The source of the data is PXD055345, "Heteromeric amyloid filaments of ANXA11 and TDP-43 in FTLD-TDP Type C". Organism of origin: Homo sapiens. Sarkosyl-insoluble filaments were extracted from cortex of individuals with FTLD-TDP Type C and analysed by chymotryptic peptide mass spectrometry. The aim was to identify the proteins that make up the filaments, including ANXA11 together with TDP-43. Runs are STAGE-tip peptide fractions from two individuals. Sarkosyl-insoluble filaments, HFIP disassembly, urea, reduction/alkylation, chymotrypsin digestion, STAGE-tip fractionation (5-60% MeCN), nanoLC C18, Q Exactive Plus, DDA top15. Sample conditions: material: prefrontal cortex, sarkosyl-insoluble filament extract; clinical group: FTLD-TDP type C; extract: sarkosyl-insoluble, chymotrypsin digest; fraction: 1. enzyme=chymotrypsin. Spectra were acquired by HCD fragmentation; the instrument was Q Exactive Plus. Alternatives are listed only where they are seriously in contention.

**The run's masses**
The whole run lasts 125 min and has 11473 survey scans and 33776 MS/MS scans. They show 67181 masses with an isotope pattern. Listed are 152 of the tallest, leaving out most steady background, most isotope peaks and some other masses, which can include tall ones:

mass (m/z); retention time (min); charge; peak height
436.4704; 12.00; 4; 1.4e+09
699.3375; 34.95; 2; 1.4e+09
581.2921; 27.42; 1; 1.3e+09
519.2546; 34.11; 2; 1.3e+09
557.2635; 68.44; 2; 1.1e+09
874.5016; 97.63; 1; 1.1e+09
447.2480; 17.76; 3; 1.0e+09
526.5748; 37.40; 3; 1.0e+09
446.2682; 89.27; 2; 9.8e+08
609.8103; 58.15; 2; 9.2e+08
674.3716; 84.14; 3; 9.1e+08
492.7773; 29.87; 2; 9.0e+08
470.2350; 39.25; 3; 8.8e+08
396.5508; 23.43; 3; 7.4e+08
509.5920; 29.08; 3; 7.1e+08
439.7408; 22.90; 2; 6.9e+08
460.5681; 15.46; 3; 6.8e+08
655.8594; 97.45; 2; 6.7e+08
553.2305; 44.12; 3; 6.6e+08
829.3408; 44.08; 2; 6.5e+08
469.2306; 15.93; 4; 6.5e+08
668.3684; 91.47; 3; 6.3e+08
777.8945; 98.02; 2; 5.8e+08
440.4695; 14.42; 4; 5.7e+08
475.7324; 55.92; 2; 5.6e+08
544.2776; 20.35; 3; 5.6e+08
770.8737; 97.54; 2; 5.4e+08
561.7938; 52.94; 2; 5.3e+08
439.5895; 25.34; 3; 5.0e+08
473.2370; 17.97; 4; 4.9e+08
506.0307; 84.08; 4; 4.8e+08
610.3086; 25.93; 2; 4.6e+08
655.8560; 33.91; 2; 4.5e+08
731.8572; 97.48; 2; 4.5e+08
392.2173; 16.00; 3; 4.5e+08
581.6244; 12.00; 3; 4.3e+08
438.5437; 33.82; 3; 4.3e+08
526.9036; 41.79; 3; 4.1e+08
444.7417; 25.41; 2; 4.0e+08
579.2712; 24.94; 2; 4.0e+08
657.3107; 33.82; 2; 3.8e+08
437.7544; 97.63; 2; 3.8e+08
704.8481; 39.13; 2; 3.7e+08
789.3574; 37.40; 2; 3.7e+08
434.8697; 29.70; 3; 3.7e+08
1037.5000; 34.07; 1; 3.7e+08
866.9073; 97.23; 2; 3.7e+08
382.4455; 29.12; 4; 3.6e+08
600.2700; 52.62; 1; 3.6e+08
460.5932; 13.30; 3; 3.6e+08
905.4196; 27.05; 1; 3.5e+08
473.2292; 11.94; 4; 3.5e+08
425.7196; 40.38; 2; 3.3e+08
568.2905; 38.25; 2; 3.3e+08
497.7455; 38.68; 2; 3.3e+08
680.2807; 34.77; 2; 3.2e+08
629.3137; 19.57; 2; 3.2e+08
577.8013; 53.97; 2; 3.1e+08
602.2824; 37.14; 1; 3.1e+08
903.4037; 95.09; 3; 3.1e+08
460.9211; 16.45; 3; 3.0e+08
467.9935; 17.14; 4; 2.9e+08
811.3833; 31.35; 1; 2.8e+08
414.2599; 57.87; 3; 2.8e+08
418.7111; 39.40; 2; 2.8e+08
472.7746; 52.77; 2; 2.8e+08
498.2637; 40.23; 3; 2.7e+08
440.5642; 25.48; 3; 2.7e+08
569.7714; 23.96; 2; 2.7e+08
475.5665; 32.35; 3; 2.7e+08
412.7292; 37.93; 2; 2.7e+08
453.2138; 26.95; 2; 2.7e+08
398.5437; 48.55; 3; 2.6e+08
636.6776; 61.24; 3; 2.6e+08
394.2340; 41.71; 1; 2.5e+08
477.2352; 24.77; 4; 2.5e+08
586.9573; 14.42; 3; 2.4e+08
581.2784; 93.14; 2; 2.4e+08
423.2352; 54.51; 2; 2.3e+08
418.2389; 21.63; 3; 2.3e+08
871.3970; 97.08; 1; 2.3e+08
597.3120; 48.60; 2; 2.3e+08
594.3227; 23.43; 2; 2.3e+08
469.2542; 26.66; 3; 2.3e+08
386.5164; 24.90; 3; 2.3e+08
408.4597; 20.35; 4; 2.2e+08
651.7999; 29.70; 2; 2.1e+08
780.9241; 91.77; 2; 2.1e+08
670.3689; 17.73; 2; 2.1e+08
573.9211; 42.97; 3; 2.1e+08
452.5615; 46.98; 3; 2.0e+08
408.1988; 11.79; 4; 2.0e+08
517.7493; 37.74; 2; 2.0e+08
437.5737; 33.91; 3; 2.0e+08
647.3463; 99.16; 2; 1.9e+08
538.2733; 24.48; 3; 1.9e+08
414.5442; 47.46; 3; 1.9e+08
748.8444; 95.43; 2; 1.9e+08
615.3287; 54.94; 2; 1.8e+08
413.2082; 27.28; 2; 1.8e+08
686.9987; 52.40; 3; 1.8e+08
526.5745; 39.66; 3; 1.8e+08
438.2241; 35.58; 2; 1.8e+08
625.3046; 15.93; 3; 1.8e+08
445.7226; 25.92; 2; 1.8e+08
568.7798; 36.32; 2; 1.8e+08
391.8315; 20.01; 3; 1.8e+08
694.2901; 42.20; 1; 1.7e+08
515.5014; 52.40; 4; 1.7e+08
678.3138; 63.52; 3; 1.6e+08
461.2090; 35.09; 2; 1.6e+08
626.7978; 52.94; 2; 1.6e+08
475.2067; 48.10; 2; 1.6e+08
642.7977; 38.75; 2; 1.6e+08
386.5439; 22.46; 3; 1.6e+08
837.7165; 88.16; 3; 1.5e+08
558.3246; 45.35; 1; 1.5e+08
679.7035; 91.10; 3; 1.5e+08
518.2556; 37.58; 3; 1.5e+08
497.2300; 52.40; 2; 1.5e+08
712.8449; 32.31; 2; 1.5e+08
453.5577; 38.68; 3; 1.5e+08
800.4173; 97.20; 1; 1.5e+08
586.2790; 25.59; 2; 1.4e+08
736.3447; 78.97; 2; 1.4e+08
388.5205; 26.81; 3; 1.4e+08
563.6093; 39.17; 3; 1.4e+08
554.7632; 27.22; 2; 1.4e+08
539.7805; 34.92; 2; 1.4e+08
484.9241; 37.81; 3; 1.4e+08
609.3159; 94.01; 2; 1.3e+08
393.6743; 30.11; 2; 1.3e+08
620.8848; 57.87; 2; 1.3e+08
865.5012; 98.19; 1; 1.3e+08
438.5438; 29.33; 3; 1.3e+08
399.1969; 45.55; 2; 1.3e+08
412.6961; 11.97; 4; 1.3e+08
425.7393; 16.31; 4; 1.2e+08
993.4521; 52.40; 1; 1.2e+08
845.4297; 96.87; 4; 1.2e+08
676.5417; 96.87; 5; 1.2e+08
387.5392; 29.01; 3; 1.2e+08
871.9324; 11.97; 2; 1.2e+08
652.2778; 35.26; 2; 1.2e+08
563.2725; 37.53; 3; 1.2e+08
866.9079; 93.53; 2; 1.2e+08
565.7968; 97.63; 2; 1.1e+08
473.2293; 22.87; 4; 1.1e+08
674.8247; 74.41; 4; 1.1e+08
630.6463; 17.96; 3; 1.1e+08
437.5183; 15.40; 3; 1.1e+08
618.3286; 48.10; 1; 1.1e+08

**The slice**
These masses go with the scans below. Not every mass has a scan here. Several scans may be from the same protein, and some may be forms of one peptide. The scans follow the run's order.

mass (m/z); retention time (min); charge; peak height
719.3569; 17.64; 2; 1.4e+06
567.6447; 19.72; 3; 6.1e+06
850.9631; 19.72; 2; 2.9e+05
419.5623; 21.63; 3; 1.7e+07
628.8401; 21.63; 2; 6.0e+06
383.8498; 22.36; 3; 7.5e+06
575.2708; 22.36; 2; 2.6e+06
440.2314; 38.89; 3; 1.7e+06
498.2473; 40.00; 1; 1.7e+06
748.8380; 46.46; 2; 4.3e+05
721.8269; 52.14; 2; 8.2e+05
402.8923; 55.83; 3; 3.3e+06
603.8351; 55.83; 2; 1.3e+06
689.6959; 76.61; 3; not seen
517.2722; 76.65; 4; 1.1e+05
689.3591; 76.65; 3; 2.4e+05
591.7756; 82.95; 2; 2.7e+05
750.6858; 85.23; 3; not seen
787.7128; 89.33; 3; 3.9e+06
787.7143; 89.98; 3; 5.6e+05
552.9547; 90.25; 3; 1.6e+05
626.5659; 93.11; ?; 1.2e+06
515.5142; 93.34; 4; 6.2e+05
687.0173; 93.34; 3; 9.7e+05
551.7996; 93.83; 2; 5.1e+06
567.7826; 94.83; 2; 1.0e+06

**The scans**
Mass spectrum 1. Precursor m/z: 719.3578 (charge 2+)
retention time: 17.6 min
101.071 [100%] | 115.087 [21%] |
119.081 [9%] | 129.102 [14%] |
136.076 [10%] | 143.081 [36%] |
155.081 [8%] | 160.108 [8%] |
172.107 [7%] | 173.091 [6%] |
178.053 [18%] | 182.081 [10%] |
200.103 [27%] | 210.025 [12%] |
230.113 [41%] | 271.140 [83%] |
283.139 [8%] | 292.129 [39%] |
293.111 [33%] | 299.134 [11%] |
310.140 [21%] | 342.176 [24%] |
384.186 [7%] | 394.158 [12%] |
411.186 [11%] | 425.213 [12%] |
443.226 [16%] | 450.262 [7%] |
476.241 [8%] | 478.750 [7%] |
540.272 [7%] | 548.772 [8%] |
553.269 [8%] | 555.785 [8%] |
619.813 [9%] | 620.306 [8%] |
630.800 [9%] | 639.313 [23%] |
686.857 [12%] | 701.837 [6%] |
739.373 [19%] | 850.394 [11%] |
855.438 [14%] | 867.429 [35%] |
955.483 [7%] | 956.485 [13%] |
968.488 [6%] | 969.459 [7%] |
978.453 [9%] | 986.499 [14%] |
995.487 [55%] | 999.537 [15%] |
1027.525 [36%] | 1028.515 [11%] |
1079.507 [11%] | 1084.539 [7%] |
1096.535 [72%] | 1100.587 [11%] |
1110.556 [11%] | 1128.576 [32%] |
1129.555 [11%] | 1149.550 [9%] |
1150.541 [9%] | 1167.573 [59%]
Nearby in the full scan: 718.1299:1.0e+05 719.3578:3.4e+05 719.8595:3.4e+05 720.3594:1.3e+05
Explained peaks:
m/z 101.071: Imm-Q
m/z 115.087: a2
m/z 136.076: Imm-Y
m/z 143.081: b2
m/z 155.081: internal-AT-H2O
m/z 172.107: internal-AQ-CO
m/z 173.091: internal-AT
m/z 182.081: y1
m/z 200.103: internal-AQ
m/z 230.113: internal-TQ
m/z 271.140: b3
m/z 292.129: y2-H2O
m/z 293.111: y2-NH3
m/z 310.140: y2
m/z 342.176: b4
m/z 394.158: y3-NH3
m/z 411.186: y3
m/z 425.213: b5-H2O
m/z 443.226: b5
m/z 478.750: b9++
m/z 548.772: y9++
m/z 553.269: b6-H2O
m/z 555.785: b11-H2O++
m/z 619.813: b12-H2O++
m/z 620.306: b12-NH3++
m/z 639.313: y11-H2O++
m/z 739.373: y6
m/z 855.438: b8
m/z 867.429: y7
m/z 956.485: b9
m/z 978.453: y8-NH3
m/z 995.487: y8
m/z 999.537: a10
m/z 1027.525: b10
m/z 1079.507: y9-NH3
m/z 1096.535: y9
m/z 1110.556: b11-H2O
m/z 1128.576: b11
m/z 1150.541: y10-NH3
m/z 1167.573: y10
Matches:
  AAQATQQRTATQY (very high, 99%)

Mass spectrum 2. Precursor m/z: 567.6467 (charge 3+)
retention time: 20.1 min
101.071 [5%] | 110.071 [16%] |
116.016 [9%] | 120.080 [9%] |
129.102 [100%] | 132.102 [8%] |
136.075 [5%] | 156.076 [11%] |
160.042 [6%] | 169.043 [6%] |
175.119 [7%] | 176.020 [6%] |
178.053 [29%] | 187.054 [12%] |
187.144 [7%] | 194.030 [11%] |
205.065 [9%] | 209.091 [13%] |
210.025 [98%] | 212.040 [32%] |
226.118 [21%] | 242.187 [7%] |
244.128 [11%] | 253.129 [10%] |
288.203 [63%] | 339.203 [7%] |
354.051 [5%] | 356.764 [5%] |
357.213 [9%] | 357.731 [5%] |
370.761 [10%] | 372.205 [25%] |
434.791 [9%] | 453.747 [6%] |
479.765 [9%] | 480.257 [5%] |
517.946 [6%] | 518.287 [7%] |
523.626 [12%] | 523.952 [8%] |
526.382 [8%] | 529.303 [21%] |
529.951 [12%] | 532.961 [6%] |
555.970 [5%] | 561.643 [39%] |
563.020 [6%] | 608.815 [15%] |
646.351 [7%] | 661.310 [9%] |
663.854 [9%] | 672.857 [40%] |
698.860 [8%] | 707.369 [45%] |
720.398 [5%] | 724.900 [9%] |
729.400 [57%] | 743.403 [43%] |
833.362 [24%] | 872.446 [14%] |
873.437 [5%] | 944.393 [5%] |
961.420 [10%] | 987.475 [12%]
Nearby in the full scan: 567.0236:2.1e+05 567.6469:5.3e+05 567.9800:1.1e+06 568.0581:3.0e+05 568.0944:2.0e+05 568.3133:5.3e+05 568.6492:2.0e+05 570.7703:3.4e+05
Explained peaks:
m/z 101.071: Imm-Q
m/z 175.119: y1
m/z 288.203: y2
m/z 370.761: b6++
m/z 434.791: b7++
m/z 526.382: b4
m/z 561.643: prec-H2O+++
m/z 661.310: y5
m/z 698.860: b12-NH3++
m/z 707.369: b12++
m/z 833.362: y7
m/z 944.393: y8-NH3
m/z 961.420: y8
Matches:
  RIKKTIQGDEEDLR (high, 90%)

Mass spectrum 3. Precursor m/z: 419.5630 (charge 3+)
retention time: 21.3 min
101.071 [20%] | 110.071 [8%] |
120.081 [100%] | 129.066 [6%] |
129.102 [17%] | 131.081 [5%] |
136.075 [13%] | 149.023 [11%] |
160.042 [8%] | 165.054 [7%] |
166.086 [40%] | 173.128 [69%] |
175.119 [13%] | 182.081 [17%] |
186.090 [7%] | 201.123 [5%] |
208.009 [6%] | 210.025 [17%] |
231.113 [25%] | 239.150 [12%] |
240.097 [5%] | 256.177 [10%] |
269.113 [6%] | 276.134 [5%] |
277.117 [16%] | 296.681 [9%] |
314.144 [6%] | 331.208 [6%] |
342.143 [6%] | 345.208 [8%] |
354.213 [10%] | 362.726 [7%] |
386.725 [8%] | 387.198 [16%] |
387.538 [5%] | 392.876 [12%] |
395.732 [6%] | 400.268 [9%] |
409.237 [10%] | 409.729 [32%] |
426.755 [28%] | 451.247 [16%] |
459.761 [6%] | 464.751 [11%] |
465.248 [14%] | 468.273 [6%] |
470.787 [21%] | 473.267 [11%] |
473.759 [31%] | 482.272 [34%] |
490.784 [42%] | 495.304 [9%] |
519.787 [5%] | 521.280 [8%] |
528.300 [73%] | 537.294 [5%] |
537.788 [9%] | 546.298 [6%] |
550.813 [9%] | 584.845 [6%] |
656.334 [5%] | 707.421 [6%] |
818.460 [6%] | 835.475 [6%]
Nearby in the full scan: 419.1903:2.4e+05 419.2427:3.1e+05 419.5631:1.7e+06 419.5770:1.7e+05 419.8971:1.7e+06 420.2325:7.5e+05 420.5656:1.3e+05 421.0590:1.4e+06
Explained peaks:
m/z 101.071: Imm-Q
m/z 120.081: b2-NH3++
m/z 166.086: y1
m/z 239.150: b2-NH3
m/z 256.177: b2
m/z 276.134: y2-H2O
m/z 277.117: y2-NH3
m/z 345.208: b6-H2O++
m/z 354.213: b6++
m/z 409.237: b7-H2O++
m/z 409.729: b7-NH3++
m/z 473.267: b8-H2O++
m/z 473.759: b8-NH3++
m/z 482.272: b8++
m/z 537.294: b9-H2O++
m/z 537.788: b9-NH3++
m/z 546.298: b9++
m/z 707.421: b6
m/z 835.475: b7
Matches:
  VRKPPEQQQF (very high, 99%)

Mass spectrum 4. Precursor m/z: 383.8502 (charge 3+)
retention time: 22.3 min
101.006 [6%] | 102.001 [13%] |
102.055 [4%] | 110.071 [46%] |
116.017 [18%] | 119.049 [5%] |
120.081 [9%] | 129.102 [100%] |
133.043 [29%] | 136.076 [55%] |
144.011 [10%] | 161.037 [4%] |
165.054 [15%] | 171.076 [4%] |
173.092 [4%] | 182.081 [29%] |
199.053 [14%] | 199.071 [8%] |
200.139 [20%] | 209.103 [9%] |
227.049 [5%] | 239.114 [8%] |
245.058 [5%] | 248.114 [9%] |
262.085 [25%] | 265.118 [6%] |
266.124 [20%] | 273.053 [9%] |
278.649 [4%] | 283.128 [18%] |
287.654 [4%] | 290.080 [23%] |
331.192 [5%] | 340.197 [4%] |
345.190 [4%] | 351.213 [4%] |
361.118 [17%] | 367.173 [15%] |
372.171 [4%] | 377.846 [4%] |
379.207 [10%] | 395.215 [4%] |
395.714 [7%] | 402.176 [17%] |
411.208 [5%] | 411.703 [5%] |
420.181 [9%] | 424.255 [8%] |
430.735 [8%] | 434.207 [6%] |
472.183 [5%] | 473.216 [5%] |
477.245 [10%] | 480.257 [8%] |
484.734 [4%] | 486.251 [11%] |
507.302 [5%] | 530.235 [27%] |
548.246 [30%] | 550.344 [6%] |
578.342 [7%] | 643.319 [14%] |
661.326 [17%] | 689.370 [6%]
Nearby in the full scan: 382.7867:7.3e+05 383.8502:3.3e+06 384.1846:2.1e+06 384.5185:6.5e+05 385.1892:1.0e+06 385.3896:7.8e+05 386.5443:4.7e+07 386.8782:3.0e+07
Explained peaks:
m/z 102.055: Imm-E
m/z 110.071: Imm-H
m/z 133.043: a1
m/z 136.076: Imm-Y
m/z 182.081: y1
m/z 200.139: internal-AK
m/z 209.103: internal-AH
m/z 239.114: internal-HT
m/z 262.085: a2
m/z 265.118: y2-H2O
m/z 266.124: internal-GAH
m/z 283.128: y2
m/z 290.080: b2
m/z 361.118: b3
m/z 367.173: internal-GAHT
m/z 377.846: prec-H2O+++
m/z 379.207: internal-LGAH
m/z 395.215: y7++
m/z 402.176: y3-H2O
m/z 430.735: y8++
m/z 434.207: b8++
m/z 472.183: b4-NH3
m/z 473.216: y4-H2O
m/z 484.734: b9++
m/z 486.251: y9-H2O++
m/z 530.235: y5-H2O
m/z 548.246: y5
m/z 643.319: y6-H2O
m/z 661.326: y6
Matches:
  C(+57.02)EAKLGAHTY (very high, 99%)

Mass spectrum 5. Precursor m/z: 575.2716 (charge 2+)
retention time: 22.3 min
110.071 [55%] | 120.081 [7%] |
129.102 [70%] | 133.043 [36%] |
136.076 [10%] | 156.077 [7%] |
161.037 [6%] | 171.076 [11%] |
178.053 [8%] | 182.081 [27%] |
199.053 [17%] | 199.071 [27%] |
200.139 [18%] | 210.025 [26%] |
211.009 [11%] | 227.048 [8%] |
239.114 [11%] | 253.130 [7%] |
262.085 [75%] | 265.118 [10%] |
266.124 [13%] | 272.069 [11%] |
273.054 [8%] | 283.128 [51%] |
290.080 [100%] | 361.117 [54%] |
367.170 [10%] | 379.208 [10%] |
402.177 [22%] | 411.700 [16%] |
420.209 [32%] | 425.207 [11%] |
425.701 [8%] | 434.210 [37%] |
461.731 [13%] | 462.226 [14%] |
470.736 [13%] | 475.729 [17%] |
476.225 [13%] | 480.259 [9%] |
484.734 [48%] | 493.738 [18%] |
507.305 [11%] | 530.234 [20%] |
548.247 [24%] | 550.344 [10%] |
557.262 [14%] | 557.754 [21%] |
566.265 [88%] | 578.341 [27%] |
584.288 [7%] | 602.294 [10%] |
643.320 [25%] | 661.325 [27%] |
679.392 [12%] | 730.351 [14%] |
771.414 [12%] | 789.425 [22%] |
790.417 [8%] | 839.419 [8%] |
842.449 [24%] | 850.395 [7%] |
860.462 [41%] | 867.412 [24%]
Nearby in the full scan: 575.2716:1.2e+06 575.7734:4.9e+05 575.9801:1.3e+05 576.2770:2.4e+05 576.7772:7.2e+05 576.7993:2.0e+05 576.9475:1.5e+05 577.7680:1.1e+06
Same neutral mass as scan 4, at another charge and at about the same time. The peaks in common include scan 4's b2, b3, b8++, b9++, y1, y2, y5 and y6.
Explained peaks:
m/z 110.071: Imm-H
m/z 133.043: a1
m/z 136.076: Imm-Y
m/z 182.081: y1
m/z 200.139: internal-AK
m/z 239.114: internal-HT
m/z 262.085: a2
m/z 265.118: y2-H2O
m/z 266.124: internal-GAH
m/z 272.069: b2-H2O
m/z 283.128: y2
m/z 290.080: b2
m/z 361.117: b3
m/z 367.170: internal-GAHT
m/z 379.208: internal-LGAH
m/z 402.177: y3-H2O
m/z 425.207: b8-H2O++
m/z 425.701: b8-NH3++
m/z 434.210: b8++
m/z 475.729: b9-H2O++
m/z 476.225: b9-NH3++
m/z 484.734: b9++
m/z 530.234: y5-H2O
m/z 548.247: y5
m/z 566.265: prec-H2O++
m/z 584.288: b5-H2O
m/z 602.294: b5
m/z 643.320: y6-H2O
m/z 661.325: y6
m/z 730.351: b7
m/z 771.414: y7-H2O
m/z 789.425: y7
m/z 839.419: a8
m/z 842.449: y8-H2O
m/z 860.462: y8
m/z 867.412: b8
Matches:
  C(+57.02)EAKLGAHTY (very high, 99%)

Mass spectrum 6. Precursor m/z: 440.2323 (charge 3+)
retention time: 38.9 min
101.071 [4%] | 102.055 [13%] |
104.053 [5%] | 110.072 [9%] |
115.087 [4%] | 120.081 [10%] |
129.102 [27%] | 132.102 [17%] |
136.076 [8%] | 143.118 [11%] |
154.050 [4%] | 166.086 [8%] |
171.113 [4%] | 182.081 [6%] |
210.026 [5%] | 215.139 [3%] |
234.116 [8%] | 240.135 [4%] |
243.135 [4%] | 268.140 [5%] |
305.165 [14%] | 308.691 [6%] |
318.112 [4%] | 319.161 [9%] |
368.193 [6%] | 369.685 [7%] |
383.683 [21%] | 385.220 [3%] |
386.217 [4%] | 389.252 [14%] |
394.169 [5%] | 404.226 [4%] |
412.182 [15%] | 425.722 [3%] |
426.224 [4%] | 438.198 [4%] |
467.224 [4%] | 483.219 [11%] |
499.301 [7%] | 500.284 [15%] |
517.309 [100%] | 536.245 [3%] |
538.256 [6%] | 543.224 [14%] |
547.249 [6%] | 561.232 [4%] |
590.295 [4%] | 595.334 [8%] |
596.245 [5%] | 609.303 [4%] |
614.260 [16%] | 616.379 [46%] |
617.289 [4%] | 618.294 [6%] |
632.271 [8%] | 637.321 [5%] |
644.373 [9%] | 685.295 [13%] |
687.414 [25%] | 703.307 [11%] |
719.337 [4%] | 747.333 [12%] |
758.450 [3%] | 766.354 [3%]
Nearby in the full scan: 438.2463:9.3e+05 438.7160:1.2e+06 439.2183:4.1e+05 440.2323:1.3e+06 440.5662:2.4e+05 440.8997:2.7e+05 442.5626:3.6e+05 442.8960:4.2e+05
Explained peaks:
m/z 101.071: Imm-Q
m/z 102.055: a1
m/z 104.053: Imm-M
m/z 132.102: y1
m/z 143.118: internal-AV-CO
m/z 171.113: internal-AV
m/z 215.139: y2-H2O
m/z 308.691: y5++
m/z 318.112: internal-DMA
m/z 386.217: internal-QRT
m/z 389.252: y3
m/z 412.182: b4-H2O
m/z 499.301: y4-H2O
m/z 500.284: y4-NH3
m/z 517.309: y4
m/z 543.224: b5-H2O
m/z 561.232: b5
m/z 614.260: b6-H2O
m/z 616.379: y5
m/z 632.271: b6
m/z 685.295: b7-H2O
m/z 687.414: y6
m/z 703.307: b7
m/z 758.450: y7
Matches:
  EGKDMAAVQRTL (very high, 99%)

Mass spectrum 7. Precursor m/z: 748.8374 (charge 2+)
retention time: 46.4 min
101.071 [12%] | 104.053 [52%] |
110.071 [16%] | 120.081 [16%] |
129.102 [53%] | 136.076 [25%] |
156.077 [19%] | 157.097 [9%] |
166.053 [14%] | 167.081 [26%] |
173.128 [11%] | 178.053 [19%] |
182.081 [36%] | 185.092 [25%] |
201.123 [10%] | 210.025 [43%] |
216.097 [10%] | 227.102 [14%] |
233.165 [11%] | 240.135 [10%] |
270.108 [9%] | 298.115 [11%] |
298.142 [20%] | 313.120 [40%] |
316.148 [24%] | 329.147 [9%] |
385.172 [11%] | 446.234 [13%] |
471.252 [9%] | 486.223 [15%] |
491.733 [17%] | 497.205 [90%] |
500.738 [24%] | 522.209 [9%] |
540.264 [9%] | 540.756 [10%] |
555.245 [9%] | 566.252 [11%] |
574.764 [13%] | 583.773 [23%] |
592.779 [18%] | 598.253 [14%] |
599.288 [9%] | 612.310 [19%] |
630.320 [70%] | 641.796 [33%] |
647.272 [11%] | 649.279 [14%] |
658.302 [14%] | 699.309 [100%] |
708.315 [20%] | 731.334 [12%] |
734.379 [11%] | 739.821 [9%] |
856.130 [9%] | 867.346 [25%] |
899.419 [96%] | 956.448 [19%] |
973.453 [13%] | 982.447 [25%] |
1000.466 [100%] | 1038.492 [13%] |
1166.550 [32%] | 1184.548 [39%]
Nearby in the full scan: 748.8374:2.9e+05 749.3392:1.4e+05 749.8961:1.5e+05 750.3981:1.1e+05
Explained peaks:
m/z 104.053: Imm-M
m/z 136.076: Imm-Y
m/z 157.097: internal-PS-CO
m/z 167.081: internal-PS-H2O
m/z 182.081: y1
m/z 185.092: internal-PS
m/z 270.108: internal-PGD
m/z 313.120: y2
m/z 446.234: b4
m/z 491.733: b10-H2O++
m/z 497.205: y4
m/z 500.738: b10++
m/z 583.773: b12-H2O++
m/z 592.779: b12++
m/z 598.253: y5
m/z 612.310: b6-H2O
m/z 630.320: b6
m/z 658.302: b13++
m/z 867.346: y8
m/z 899.419: b9
m/z 982.447: b10-H2O
m/z 1000.466: b10
m/z 1166.550: b12-H2O
m/z 1184.548: b12
Matches:
  STRTPSPGDTPSMY (high, 90%)

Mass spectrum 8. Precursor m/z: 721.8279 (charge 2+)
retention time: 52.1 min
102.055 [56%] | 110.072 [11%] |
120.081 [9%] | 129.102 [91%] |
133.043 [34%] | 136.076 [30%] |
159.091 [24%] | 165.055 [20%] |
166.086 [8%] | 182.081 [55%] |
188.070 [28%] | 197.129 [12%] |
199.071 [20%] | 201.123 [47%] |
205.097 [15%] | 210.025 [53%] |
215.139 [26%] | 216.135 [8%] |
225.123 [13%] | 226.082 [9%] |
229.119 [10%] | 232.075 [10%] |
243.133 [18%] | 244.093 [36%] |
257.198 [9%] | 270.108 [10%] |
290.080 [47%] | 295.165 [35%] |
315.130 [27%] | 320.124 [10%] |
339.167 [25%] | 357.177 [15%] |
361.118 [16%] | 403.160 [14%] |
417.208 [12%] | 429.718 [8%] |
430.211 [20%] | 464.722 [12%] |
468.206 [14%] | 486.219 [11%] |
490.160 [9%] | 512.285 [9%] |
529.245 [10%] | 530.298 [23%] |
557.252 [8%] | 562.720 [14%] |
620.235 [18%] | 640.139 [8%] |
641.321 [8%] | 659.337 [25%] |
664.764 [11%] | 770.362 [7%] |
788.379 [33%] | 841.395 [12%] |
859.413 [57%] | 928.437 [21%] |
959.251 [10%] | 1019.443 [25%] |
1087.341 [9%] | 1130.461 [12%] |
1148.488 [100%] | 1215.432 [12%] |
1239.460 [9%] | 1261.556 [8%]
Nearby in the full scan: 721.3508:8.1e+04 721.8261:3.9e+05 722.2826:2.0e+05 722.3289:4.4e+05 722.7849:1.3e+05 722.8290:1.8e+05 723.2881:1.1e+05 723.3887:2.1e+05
Explained peaks:
m/z 102.055: Imm-E
m/z 133.043: Imm-C(cam)
m/z 136.076: Imm-Y
m/z 182.081: y1
m/z 295.165: y2
m/z 361.118: internal-EAC(+57.02)
m/z 417.208: b5
m/z 430.211: b9++
m/z 490.160: internal-EEAC(+57.02)
m/z 512.285: b6-H2O
m/z 530.298: b6
m/z 641.321: b7-H2O
m/z 659.337: b7
m/z 770.362: b8-H2O
m/z 788.379: b8
m/z 841.395: b9-H2O
m/z 859.413: b9
m/z 1019.443: b10
m/z 1148.488: b11
Matches:
  GGSSKIEEAC(+57.02)EIY (very high, 99%)

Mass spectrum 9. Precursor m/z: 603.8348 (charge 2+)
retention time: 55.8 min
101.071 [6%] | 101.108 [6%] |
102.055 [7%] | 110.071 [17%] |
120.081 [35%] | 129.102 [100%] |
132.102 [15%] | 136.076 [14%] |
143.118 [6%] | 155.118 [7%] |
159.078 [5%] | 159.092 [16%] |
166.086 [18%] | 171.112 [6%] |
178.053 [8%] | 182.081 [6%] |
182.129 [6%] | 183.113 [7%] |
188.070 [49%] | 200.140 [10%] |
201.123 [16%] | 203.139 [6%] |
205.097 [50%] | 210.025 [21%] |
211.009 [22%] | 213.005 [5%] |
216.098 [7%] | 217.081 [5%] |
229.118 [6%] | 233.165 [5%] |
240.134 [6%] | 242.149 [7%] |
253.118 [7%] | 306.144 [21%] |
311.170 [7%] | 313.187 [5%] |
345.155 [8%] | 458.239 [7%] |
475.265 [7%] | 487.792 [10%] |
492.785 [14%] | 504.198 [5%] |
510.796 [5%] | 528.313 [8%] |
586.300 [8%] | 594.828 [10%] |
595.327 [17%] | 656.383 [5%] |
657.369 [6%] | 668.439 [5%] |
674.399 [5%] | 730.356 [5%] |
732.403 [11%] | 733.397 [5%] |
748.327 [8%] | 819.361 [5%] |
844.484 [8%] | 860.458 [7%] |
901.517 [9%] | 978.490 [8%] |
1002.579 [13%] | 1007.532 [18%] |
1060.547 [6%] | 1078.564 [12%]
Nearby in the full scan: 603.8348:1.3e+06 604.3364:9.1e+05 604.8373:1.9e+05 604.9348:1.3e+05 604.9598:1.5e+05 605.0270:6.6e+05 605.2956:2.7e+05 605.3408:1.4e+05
Explained peaks:
m/z 101.071: Imm-Q
m/z 101.108: a1
m/z 120.081: Imm-F
m/z 143.118: internal-GL-CO
m/z 159.078: internal-GT
m/z 159.092: Imm-W
m/z 171.112: internal-GL
m/z 182.129: b2-H2O
m/z 183.113: b2-NH3
m/z 200.140: b2
m/z 205.097: y1
m/z 242.149: internal-AGL
m/z 306.144: y2
m/z 345.155: y3-H2O
m/z 458.239: b4-NH3
m/z 475.265: b4
m/z 492.785: b10-H2O++
m/z 586.300: y6-H2O
m/z 594.828: prec-H2O++
m/z 595.327: prec-NH3++
m/z 656.383: b6-H2O
m/z 657.369: b6-NH3
m/z 674.399: b6
m/z 732.403: y7
m/z 860.458: y8
m/z 901.517: b9
m/z 1002.579: b10
m/z 1007.532: y9
m/z 1060.547: y10-H2O
m/z 1078.564: y10
Matches:
  KAFQKAGLGTW (very high, 99%)

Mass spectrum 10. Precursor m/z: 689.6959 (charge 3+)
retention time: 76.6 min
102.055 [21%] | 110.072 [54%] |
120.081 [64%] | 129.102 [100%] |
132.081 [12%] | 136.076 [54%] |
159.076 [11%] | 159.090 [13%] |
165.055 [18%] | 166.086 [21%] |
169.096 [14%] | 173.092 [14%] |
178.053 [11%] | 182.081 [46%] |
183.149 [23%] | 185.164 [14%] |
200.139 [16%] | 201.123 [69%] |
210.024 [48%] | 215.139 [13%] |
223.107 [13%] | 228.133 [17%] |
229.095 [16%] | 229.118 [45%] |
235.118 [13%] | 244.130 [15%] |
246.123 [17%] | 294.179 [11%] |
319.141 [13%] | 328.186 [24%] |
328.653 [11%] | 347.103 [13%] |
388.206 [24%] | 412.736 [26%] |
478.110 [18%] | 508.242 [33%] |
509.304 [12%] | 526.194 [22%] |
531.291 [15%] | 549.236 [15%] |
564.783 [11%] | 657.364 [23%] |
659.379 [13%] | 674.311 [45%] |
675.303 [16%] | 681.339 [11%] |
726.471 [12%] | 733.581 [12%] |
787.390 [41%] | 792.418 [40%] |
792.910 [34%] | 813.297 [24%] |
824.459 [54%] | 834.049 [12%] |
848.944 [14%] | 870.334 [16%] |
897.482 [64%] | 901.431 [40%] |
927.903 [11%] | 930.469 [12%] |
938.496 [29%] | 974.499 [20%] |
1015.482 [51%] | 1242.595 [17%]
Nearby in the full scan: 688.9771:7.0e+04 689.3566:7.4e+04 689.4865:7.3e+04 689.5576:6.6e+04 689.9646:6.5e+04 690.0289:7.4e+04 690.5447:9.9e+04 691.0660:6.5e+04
Explained peaks:
m/z 102.055: Imm-E
m/z 120.081: Imm-F
m/z 166.086: y1
m/z 294.179: y2
m/z 328.653: b6-H2O++
m/z 412.736: y7++
m/z 508.242: b9++
m/z 509.304: y4
m/z 531.291: internal-PAFSK
m/z 564.783: b10++
m/z 659.379: internal-PAFSKK
m/z 674.311: b6
m/z 787.390: b7
m/z 824.459: y7
m/z 901.431: b8
m/z 938.496: y8
m/z 1015.482: b9
m/z 1242.595: b11
Matches:
  DRTETAINNLNPAFSKKF as its M+1 isotope (very high, 99%)

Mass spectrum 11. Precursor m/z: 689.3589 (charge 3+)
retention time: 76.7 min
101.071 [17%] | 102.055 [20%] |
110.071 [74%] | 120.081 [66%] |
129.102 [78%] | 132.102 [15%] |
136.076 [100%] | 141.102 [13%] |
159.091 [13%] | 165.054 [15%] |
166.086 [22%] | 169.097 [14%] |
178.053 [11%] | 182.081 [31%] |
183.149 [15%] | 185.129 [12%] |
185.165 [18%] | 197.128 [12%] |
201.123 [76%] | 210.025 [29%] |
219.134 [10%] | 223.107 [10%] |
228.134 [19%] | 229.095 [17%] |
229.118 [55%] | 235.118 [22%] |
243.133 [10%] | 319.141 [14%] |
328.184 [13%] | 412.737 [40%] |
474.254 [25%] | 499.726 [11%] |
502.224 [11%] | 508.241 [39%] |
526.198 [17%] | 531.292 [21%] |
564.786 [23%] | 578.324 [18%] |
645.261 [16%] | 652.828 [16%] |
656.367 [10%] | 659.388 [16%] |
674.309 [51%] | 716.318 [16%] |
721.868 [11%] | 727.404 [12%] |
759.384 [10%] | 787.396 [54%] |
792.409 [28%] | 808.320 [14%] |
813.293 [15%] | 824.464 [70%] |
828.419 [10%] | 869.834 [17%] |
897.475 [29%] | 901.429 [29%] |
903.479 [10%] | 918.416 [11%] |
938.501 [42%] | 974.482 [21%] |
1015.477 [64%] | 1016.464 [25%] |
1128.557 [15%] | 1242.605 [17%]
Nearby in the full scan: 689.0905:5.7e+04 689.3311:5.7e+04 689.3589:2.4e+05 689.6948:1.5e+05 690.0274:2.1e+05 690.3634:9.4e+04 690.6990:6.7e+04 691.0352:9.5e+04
Explained peaks:
m/z 102.055: Imm-E
m/z 120.081: Imm-F
m/z 166.086: y1
m/z 412.737: y7++
m/z 499.726: b9-NH3++
m/z 502.224: b4
m/z 508.241: b9++
m/z 531.292: internal-PAFSK
m/z 564.786: b10++
m/z 656.367: y5
m/z 659.388: internal-PAFSKK
m/z 674.309: b6
m/z 727.404: y6
m/z 787.396: b7
m/z 824.464: y7
m/z 901.429: b8
m/z 938.501: y8
m/z 1015.477: b9
m/z 1128.557: b10
m/z 1242.605: b11
Matches:
  DRTETAINNLNPAFSKKF (very high, 99%)

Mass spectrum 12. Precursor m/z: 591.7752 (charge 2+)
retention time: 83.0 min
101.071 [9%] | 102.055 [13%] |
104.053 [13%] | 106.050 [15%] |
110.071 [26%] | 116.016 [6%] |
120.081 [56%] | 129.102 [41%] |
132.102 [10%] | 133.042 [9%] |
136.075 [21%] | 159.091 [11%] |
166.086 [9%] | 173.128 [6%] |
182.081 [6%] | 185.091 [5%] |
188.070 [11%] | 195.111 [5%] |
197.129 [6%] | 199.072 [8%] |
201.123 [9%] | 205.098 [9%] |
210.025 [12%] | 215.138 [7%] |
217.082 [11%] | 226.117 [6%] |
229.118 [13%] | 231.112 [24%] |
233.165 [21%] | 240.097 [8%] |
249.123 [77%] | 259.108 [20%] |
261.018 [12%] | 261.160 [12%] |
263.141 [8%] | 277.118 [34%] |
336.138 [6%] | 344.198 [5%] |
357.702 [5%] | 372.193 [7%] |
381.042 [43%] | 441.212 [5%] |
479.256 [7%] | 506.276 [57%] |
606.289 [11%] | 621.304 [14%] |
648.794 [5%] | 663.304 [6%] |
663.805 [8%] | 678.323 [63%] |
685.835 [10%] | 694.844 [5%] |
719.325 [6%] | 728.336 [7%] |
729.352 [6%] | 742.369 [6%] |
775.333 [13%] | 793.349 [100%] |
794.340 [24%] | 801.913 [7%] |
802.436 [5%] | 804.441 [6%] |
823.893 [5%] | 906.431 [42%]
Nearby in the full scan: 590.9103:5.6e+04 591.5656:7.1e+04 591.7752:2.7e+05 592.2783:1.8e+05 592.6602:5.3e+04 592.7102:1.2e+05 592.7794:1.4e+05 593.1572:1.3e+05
Explained peaks:
m/z 102.055: a1
m/z 104.053: Imm-M
m/z 120.081: Imm-F
m/z 132.102: y1
m/z 201.123: internal-LD-CO
m/z 229.118: internal-LD
m/z 233.165: internal-FL-CO
m/z 249.123: a2
m/z 259.108: b2-H2O
m/z 261.160: internal-FL
m/z 263.141: y2
m/z 277.118: b2
m/z 372.193: b3-H2O
m/z 506.276: y4
m/z 621.304: y5
m/z 678.323: y6
m/z 775.333: y7-H2O
m/z 793.349: y7
m/z 906.431: y8
Matches:
  EFLDGDSRML (very high, 99%)

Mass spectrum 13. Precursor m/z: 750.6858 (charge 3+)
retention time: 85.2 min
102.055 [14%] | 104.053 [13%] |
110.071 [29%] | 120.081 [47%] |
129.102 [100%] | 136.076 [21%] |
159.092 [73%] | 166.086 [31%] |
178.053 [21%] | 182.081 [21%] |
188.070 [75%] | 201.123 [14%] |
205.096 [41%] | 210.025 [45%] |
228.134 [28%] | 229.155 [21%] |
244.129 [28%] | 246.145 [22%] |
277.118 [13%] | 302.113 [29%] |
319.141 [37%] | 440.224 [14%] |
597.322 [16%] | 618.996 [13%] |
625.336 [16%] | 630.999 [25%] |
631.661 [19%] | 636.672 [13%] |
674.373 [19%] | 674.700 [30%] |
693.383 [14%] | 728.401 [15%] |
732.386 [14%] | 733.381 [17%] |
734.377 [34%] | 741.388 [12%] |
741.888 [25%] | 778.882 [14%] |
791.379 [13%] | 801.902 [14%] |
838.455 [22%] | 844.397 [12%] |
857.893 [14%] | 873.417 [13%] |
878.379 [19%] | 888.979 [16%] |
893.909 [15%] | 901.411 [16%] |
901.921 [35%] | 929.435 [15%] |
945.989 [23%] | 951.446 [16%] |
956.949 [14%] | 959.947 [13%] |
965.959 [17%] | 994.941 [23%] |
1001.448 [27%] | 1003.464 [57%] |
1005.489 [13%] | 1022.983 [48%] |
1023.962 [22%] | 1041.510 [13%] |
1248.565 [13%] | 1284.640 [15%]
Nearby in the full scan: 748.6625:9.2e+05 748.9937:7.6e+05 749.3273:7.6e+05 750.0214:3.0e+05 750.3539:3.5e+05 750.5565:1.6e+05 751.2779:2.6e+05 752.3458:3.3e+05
Explained peaks:
m/z 102.055: Imm-E
m/z 104.053: Imm-M
m/z 120.081: Imm-F
m/z 159.092: Imm-W
m/z 205.096: y1
m/z 244.129: b3
m/z 302.113: y2-NH3
m/z 319.141: y2
m/z 734.377: b15++
m/z 801.902: y14++
m/z 857.893: y15-NH3++
m/z 873.417: b9
m/z 878.379: y7
m/z 901.921: y16++
m/z 956.949: b19-NH3++
m/z 1001.448: b10
Matches:
  SGVSDAEARQPGKSPPFSMNW as its M+2 isotope (moderate, 70%)
  SGVSDAEARQ(+0.98)PGKSPPFSMNW as its M+1 isotope (very low, 15%)

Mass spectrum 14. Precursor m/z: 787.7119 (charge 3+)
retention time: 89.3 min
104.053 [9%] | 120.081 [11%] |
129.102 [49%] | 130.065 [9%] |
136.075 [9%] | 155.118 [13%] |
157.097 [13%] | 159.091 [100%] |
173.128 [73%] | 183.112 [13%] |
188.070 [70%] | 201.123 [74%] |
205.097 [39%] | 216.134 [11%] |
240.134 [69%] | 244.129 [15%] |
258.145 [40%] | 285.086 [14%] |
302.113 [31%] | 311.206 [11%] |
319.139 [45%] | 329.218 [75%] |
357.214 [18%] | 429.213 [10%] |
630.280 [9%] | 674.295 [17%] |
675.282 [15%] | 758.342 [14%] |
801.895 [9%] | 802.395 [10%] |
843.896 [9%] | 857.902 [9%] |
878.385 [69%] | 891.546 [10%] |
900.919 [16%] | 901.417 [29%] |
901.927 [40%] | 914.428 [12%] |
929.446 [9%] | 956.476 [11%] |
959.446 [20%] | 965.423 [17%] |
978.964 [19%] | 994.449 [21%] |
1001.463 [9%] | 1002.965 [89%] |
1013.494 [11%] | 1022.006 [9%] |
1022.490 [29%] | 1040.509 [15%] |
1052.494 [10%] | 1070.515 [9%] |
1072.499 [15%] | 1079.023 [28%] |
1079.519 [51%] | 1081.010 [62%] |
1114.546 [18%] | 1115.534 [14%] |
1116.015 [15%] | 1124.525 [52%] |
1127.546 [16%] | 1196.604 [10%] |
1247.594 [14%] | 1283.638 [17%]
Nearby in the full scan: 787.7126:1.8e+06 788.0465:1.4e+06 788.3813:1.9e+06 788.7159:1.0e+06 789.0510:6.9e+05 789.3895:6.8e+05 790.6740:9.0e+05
Explained peaks:
m/z 104.053: Imm-M
m/z 120.081: Imm-F
m/z 129.102: internal-GV-CO
m/z 157.097: internal-GV
m/z 159.091: Imm-W
m/z 173.128: a2
m/z 183.112: b2-H2O
m/z 201.123: b2
m/z 205.097: y1
m/z 216.134: internal-KS
m/z 240.134: b3-H2O
m/z 244.129: internal-SGV
m/z 258.145: b3
m/z 302.113: y2-NH3
m/z 319.139: y2
m/z 329.218: a4
m/z 357.214: b4
m/z 429.213: internal-SPPF
m/z 674.295: internal-PPFSMN
m/z 801.895: y14++
m/z 802.395: y14++ 13C
m/z 857.902: y15-NH3++
m/z 878.385: y7
m/z 901.927: y16++
m/z 956.476: b19++
m/z 959.446: y17++
m/z 965.423: y8
m/z 994.449: y18-NH3++
m/z 1002.965: y18++
m/z 1013.494: b20-NH3++
m/z 1022.006: b20++
m/z 1052.494: y19++
m/z 1070.515: b21-NH3++
m/z 1072.499: y20-NH3++
m/z 1079.023: b21++
m/z 1079.519: b21++ 13C
m/z 1081.010: y20++
m/z 1114.546: b11
m/z 1116.015: y21-NH3++
m/z 1124.525: y21++
m/z 1247.594: y11
Matches:
  LSGVSDAEARQPGKSPPFSMNW (very high, 99%)

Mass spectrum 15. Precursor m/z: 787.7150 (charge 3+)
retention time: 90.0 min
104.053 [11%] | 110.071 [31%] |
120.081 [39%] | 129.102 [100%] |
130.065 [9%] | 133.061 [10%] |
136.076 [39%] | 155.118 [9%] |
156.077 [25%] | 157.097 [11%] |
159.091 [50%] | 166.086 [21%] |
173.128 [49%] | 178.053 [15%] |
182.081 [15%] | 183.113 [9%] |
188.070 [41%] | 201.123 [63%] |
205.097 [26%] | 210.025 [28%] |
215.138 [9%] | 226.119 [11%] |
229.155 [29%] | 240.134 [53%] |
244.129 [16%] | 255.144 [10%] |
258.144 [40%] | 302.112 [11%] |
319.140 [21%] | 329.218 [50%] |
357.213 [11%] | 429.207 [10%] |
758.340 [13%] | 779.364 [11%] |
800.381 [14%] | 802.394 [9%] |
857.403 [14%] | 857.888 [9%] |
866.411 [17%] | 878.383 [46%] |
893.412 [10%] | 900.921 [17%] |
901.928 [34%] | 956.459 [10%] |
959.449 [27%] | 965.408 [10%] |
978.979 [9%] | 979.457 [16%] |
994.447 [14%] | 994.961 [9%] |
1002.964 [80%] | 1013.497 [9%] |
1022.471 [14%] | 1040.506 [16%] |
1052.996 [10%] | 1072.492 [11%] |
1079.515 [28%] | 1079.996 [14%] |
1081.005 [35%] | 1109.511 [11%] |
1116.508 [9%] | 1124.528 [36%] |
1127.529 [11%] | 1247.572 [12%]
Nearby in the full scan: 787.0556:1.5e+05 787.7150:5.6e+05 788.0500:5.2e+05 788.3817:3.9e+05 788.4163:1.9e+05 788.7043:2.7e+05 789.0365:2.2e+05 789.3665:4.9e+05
The same precursor as scan 14. Shared peaks include scan 14's y7, y8, y11, y16++, y17++, y18++, y20++ and y21++.
Explained peaks:
m/z 104.053: Imm-M
m/z 120.081: Imm-F
m/z 129.102: internal-GV-CO
m/z 157.097: internal-GV
m/z 159.091: Imm-W
m/z 173.128: a2
m/z 183.113: b2-H2O
m/z 201.123: b2
m/z 205.097: y1
m/z 226.119: internal-QP
m/z 240.134: b3-H2O
m/z 244.129: internal-SGV
m/z 258.144: b3
m/z 302.112: y2-NH3
m/z 319.140: y2
m/z 329.218: a4
m/z 357.213: b4
m/z 857.403: y15-H2O++
m/z 857.888: y15-NH3++
m/z 866.411: y15++
m/z 878.383: y7
m/z 893.412: y16-NH3++
m/z 901.928: y16++
m/z 959.449: y17++
m/z 965.408: y8
m/z 994.447: y18-NH3++
m/z 1002.964: y18++
m/z 1013.497: b20-NH3++
m/z 1072.492: y20-NH3++
m/z 1081.005: y20++
m/z 1124.528: y21++
m/z 1247.572: y11
Matches:
  LSGVSDAEARQPGKSPPFSMNW (very high, 99%)

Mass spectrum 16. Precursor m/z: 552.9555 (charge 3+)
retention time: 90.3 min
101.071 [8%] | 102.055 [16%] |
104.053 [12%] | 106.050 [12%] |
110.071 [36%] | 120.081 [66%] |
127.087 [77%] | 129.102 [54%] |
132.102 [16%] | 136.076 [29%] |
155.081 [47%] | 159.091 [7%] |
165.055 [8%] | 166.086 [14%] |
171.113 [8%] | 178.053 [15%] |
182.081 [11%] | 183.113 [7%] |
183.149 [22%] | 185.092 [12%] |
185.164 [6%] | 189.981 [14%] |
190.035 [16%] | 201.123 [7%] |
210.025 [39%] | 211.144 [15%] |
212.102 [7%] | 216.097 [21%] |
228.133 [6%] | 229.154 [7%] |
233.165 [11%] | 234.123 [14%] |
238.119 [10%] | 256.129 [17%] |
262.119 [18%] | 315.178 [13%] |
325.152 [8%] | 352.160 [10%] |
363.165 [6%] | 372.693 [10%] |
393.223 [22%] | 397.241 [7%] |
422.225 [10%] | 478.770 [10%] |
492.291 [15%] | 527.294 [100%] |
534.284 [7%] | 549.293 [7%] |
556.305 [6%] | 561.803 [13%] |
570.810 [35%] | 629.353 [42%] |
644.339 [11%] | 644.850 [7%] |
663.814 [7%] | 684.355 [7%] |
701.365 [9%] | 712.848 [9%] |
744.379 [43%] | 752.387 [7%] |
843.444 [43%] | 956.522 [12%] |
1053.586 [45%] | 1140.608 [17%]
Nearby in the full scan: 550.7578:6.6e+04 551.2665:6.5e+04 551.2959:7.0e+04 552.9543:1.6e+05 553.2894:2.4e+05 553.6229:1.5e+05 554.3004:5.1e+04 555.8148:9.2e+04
Explained peaks:
m/z 110.071: Imm-H
m/z 120.081: Imm-F
m/z 127.087: a2
m/z 155.081: b2
m/z 166.086: y1
m/z 171.113: internal-VA
m/z 183.149: internal-PI-CO
m/z 185.092: internal-SP
m/z 211.144: internal-PI
m/z 216.097: internal-TN
m/z 228.133: a3
m/z 234.123: internal-NF-CO
m/z 238.119: b3-H2O
m/z 256.129: b3
m/z 262.119: internal-NF
m/z 315.178: y5++
m/z 352.160: b4-H2O
m/z 363.165: internal-TNF
m/z 372.693: y6++
m/z 393.223: y3
m/z 397.241: internal-SPIV
m/z 422.225: y7++
m/z 478.770: y8++
m/z 492.291: y4
m/z 527.294: y9++
m/z 561.803: y10-H2O++
m/z 570.810: y10++
m/z 629.353: y5
m/z 644.339: y11++
m/z 701.365: y12++
m/z 744.379: y6
m/z 843.444: y7
m/z 956.522: y8
m/z 1053.586: y9
m/z 1140.608: y10
Matches:
  GPTNFSPIVN(+0.98)HVARF (very high, 99%)

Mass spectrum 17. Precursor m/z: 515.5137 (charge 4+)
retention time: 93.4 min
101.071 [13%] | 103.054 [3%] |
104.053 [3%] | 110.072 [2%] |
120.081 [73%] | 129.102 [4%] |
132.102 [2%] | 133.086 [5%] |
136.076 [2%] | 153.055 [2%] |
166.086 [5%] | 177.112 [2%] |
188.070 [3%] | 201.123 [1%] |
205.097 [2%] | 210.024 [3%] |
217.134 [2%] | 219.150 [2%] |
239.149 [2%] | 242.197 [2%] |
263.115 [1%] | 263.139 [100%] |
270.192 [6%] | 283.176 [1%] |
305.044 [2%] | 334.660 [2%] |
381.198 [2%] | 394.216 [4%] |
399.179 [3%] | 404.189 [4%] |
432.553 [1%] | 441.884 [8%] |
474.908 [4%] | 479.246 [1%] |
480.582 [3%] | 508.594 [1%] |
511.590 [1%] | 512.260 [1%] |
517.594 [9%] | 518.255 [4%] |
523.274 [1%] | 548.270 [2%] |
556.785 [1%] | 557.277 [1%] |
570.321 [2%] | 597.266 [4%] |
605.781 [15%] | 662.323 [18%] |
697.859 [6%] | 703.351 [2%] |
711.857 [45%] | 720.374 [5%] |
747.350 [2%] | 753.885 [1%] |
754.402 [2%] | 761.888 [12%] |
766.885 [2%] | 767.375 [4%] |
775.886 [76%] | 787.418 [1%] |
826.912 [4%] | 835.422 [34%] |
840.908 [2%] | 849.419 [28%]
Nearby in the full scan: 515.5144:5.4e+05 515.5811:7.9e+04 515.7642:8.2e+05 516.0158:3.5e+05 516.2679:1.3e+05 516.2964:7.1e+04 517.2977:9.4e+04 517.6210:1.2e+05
Explained peaks:
m/z 101.071: Imm-Q
m/z 110.072: Imm-H
m/z 120.081: Imm-F
m/z 166.086: y1
m/z 263.139: y2
m/z 334.660: b6++
m/z 381.198: b3
m/z 399.179: b7++
m/z 404.189: b11+++
m/z 441.884: b12+++
m/z 474.908: b13+++
m/z 517.594: b14+++
m/z 548.270: b10++
m/z 597.266: b11-NH3++
m/z 605.781: b11++
m/z 662.323: b12++
m/z 703.351: b13-NH3++
m/z 711.857: b13++
m/z 766.885: b14-H2O++
m/z 767.375: b14-NH3++
m/z 775.886: b14++
m/z 840.908: b15-NH3++
m/z 849.419: b15++
Matches:
  RSHTGEEAARDIVQFVPF (very high, 99%)

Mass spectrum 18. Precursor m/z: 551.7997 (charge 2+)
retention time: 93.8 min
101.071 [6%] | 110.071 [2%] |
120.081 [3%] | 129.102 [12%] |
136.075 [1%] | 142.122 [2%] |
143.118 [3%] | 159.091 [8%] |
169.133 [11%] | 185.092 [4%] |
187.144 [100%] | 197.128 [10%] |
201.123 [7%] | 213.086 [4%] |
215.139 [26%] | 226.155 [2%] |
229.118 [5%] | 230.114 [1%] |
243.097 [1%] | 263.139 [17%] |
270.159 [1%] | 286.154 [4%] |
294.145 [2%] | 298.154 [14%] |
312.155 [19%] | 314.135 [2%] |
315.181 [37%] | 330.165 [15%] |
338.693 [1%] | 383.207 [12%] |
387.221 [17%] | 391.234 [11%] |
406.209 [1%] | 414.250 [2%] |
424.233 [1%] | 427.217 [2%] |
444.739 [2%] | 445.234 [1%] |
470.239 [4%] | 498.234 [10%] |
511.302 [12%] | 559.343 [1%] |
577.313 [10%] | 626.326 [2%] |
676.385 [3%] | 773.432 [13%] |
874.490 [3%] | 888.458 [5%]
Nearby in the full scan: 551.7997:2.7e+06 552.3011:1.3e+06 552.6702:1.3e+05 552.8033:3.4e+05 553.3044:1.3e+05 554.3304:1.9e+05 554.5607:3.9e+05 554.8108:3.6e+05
Explained peaks:
m/z 120.081: Imm-F
m/z 159.091: Imm-W
m/z 185.092: internal-DP-CO
m/z 187.144: a2
m/z 197.128: b2-H2O
m/z 201.123: internal-LD-CO
m/z 213.086: internal-DP
m/z 215.139: b2
m/z 226.155: internal-KP
m/z 229.118: internal-LD
m/z 263.139: y2
m/z 286.154: internal-VW
m/z 312.155: b3-H2O
m/z 315.181: internal-WK
m/z 330.165: b3
m/z 338.693: y5++
m/z 383.207: internal-PVW
m/z 387.221: y6++
m/z 391.234: y3
m/z 414.250: internal-VWK
m/z 427.217: b4
m/z 444.739: y7++
m/z 498.234: internal-DPVW
m/z 511.302: internal-PVWK
m/z 577.313: y4
m/z 676.385: y5
m/z 773.432: y6
m/z 888.458: y7
Matches:
  TLDPVWKPF (very high, 99%)

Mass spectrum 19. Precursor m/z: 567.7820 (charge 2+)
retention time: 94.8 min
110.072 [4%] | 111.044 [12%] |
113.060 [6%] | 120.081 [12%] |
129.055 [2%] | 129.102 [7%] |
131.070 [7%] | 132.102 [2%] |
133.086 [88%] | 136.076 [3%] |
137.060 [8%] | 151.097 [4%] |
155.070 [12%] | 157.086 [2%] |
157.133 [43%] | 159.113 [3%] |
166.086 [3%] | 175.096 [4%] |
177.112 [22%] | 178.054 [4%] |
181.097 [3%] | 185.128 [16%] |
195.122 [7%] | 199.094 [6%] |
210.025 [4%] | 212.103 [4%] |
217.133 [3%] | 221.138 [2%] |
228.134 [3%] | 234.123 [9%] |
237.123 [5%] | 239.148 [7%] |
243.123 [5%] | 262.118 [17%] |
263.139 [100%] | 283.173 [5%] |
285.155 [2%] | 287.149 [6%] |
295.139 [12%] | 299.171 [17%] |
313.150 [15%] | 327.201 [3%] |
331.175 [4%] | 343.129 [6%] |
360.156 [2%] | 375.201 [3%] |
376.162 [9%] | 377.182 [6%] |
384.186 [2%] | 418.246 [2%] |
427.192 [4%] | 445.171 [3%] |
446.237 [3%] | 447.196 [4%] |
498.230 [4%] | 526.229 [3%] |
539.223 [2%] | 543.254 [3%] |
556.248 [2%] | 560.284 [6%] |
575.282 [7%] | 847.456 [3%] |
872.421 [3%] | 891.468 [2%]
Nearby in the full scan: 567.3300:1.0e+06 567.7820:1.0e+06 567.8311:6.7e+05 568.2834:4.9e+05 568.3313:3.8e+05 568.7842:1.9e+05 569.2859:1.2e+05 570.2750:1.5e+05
Explained peaks:
m/z 120.081: Imm-F
m/z 157.133: a2
m/z 166.086: y1
m/z 185.128: b2
m/z 263.139: y2
m/z 295.139: internal-NPT-H2O
m/z 299.171: b3
m/z 313.150: internal-NPT
m/z 360.156: y3-NH3
m/z 375.201: internal-INF
m/z 376.162: internal-NFN
m/z 377.182: y3
m/z 418.246: a4
m/z 427.192: internal-NPTN
m/z 446.237: b4
m/z 543.254: b5-NH3
m/z 560.284: b5
m/z 575.282: y5
m/z 872.421: b8
Matches:
  AINFNPTNPF (very high, 99%)

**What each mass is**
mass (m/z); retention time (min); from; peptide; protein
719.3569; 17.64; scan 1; AAQATQQRTATQY; CPNE2
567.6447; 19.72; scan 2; RIKKTIQGDEEDLR; NAPA
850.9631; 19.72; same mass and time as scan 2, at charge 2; RIKKTIQGDEEDLR; NAPA
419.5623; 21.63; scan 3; VRKPPEQQQF; ADARB2
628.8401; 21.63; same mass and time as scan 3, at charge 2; VRKPPEQQQF; ADARB2
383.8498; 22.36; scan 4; C(+57.02)EAKLGAHTY; ADARB2
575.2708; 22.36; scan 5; C(+57.02)EAKLGAHTY; ADARB2
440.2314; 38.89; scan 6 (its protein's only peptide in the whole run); EGKDMAAVQRTL; TAGLN3 (or a close relative) (rests on one peptide)
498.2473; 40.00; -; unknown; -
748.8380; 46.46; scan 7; STRTPSPGDTPSMY; ADARB2
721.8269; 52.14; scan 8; GGSSKIEEAC(+57.02)EIY; NAPA
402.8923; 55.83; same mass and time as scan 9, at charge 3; KAFQKAGLGTW; ADARB2
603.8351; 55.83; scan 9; KAFQKAGLGTW; ADARB2
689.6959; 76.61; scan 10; DRTETAINNLNPAFSKKF as its M+1 isotope; CPNE2
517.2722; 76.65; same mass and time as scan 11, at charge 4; DRTETAINNLNPAFSKKF; CPNE2
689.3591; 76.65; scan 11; DRTETAINNLNPAFSKKF; CPNE2
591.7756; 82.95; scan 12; EFLDGDSRML; CPNE2
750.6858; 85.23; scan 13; SGVSDAEARQPGKSPPFSMNW as its M+2 isotope (uncertain); ADARB2
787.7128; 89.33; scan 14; LSGVSDAEARQPGKSPPFSMNW; ADARB2
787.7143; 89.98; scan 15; LSGVSDAEARQPGKSPPFSMNW; ADARB2
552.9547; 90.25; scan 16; GPTNFSPIVN(+0.98)HVARF; CPNE2
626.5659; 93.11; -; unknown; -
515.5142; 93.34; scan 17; RSHTGEEAARDIVQFVPF; CPNE2
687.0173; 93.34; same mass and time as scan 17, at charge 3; RSHTGEEAARDIVQFVPF; CPNE2
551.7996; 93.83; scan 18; TLDPVWKPF; CPNE2
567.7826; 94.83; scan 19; AINFNPTNPF; CPNE2

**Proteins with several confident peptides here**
- Scans 1, 10, 11, 12, 16, 17, 18 and 19: 7 peptides of Copine-2 (CPNE2, Q96FN4). These scans cover residues 62-79, 202-210, 378-387, 409-436 and 481-508 of its 548 residues.
- Scans 2 and 8: 2 peptides of Alpha-soluble NSF attachment protein (NAPA, P54920). These scans cover residues 33-45 and 282-295 of its 295 residues.
- Scans 3, 4, 5, 7, 9, 13, 14 and 15: 6 peptides of Double-stranded RNA-specific editase B2 (ADARB2, Q9NS39). These scans cover residues 620-641, 683-706 and 715-735 of its 739 residues.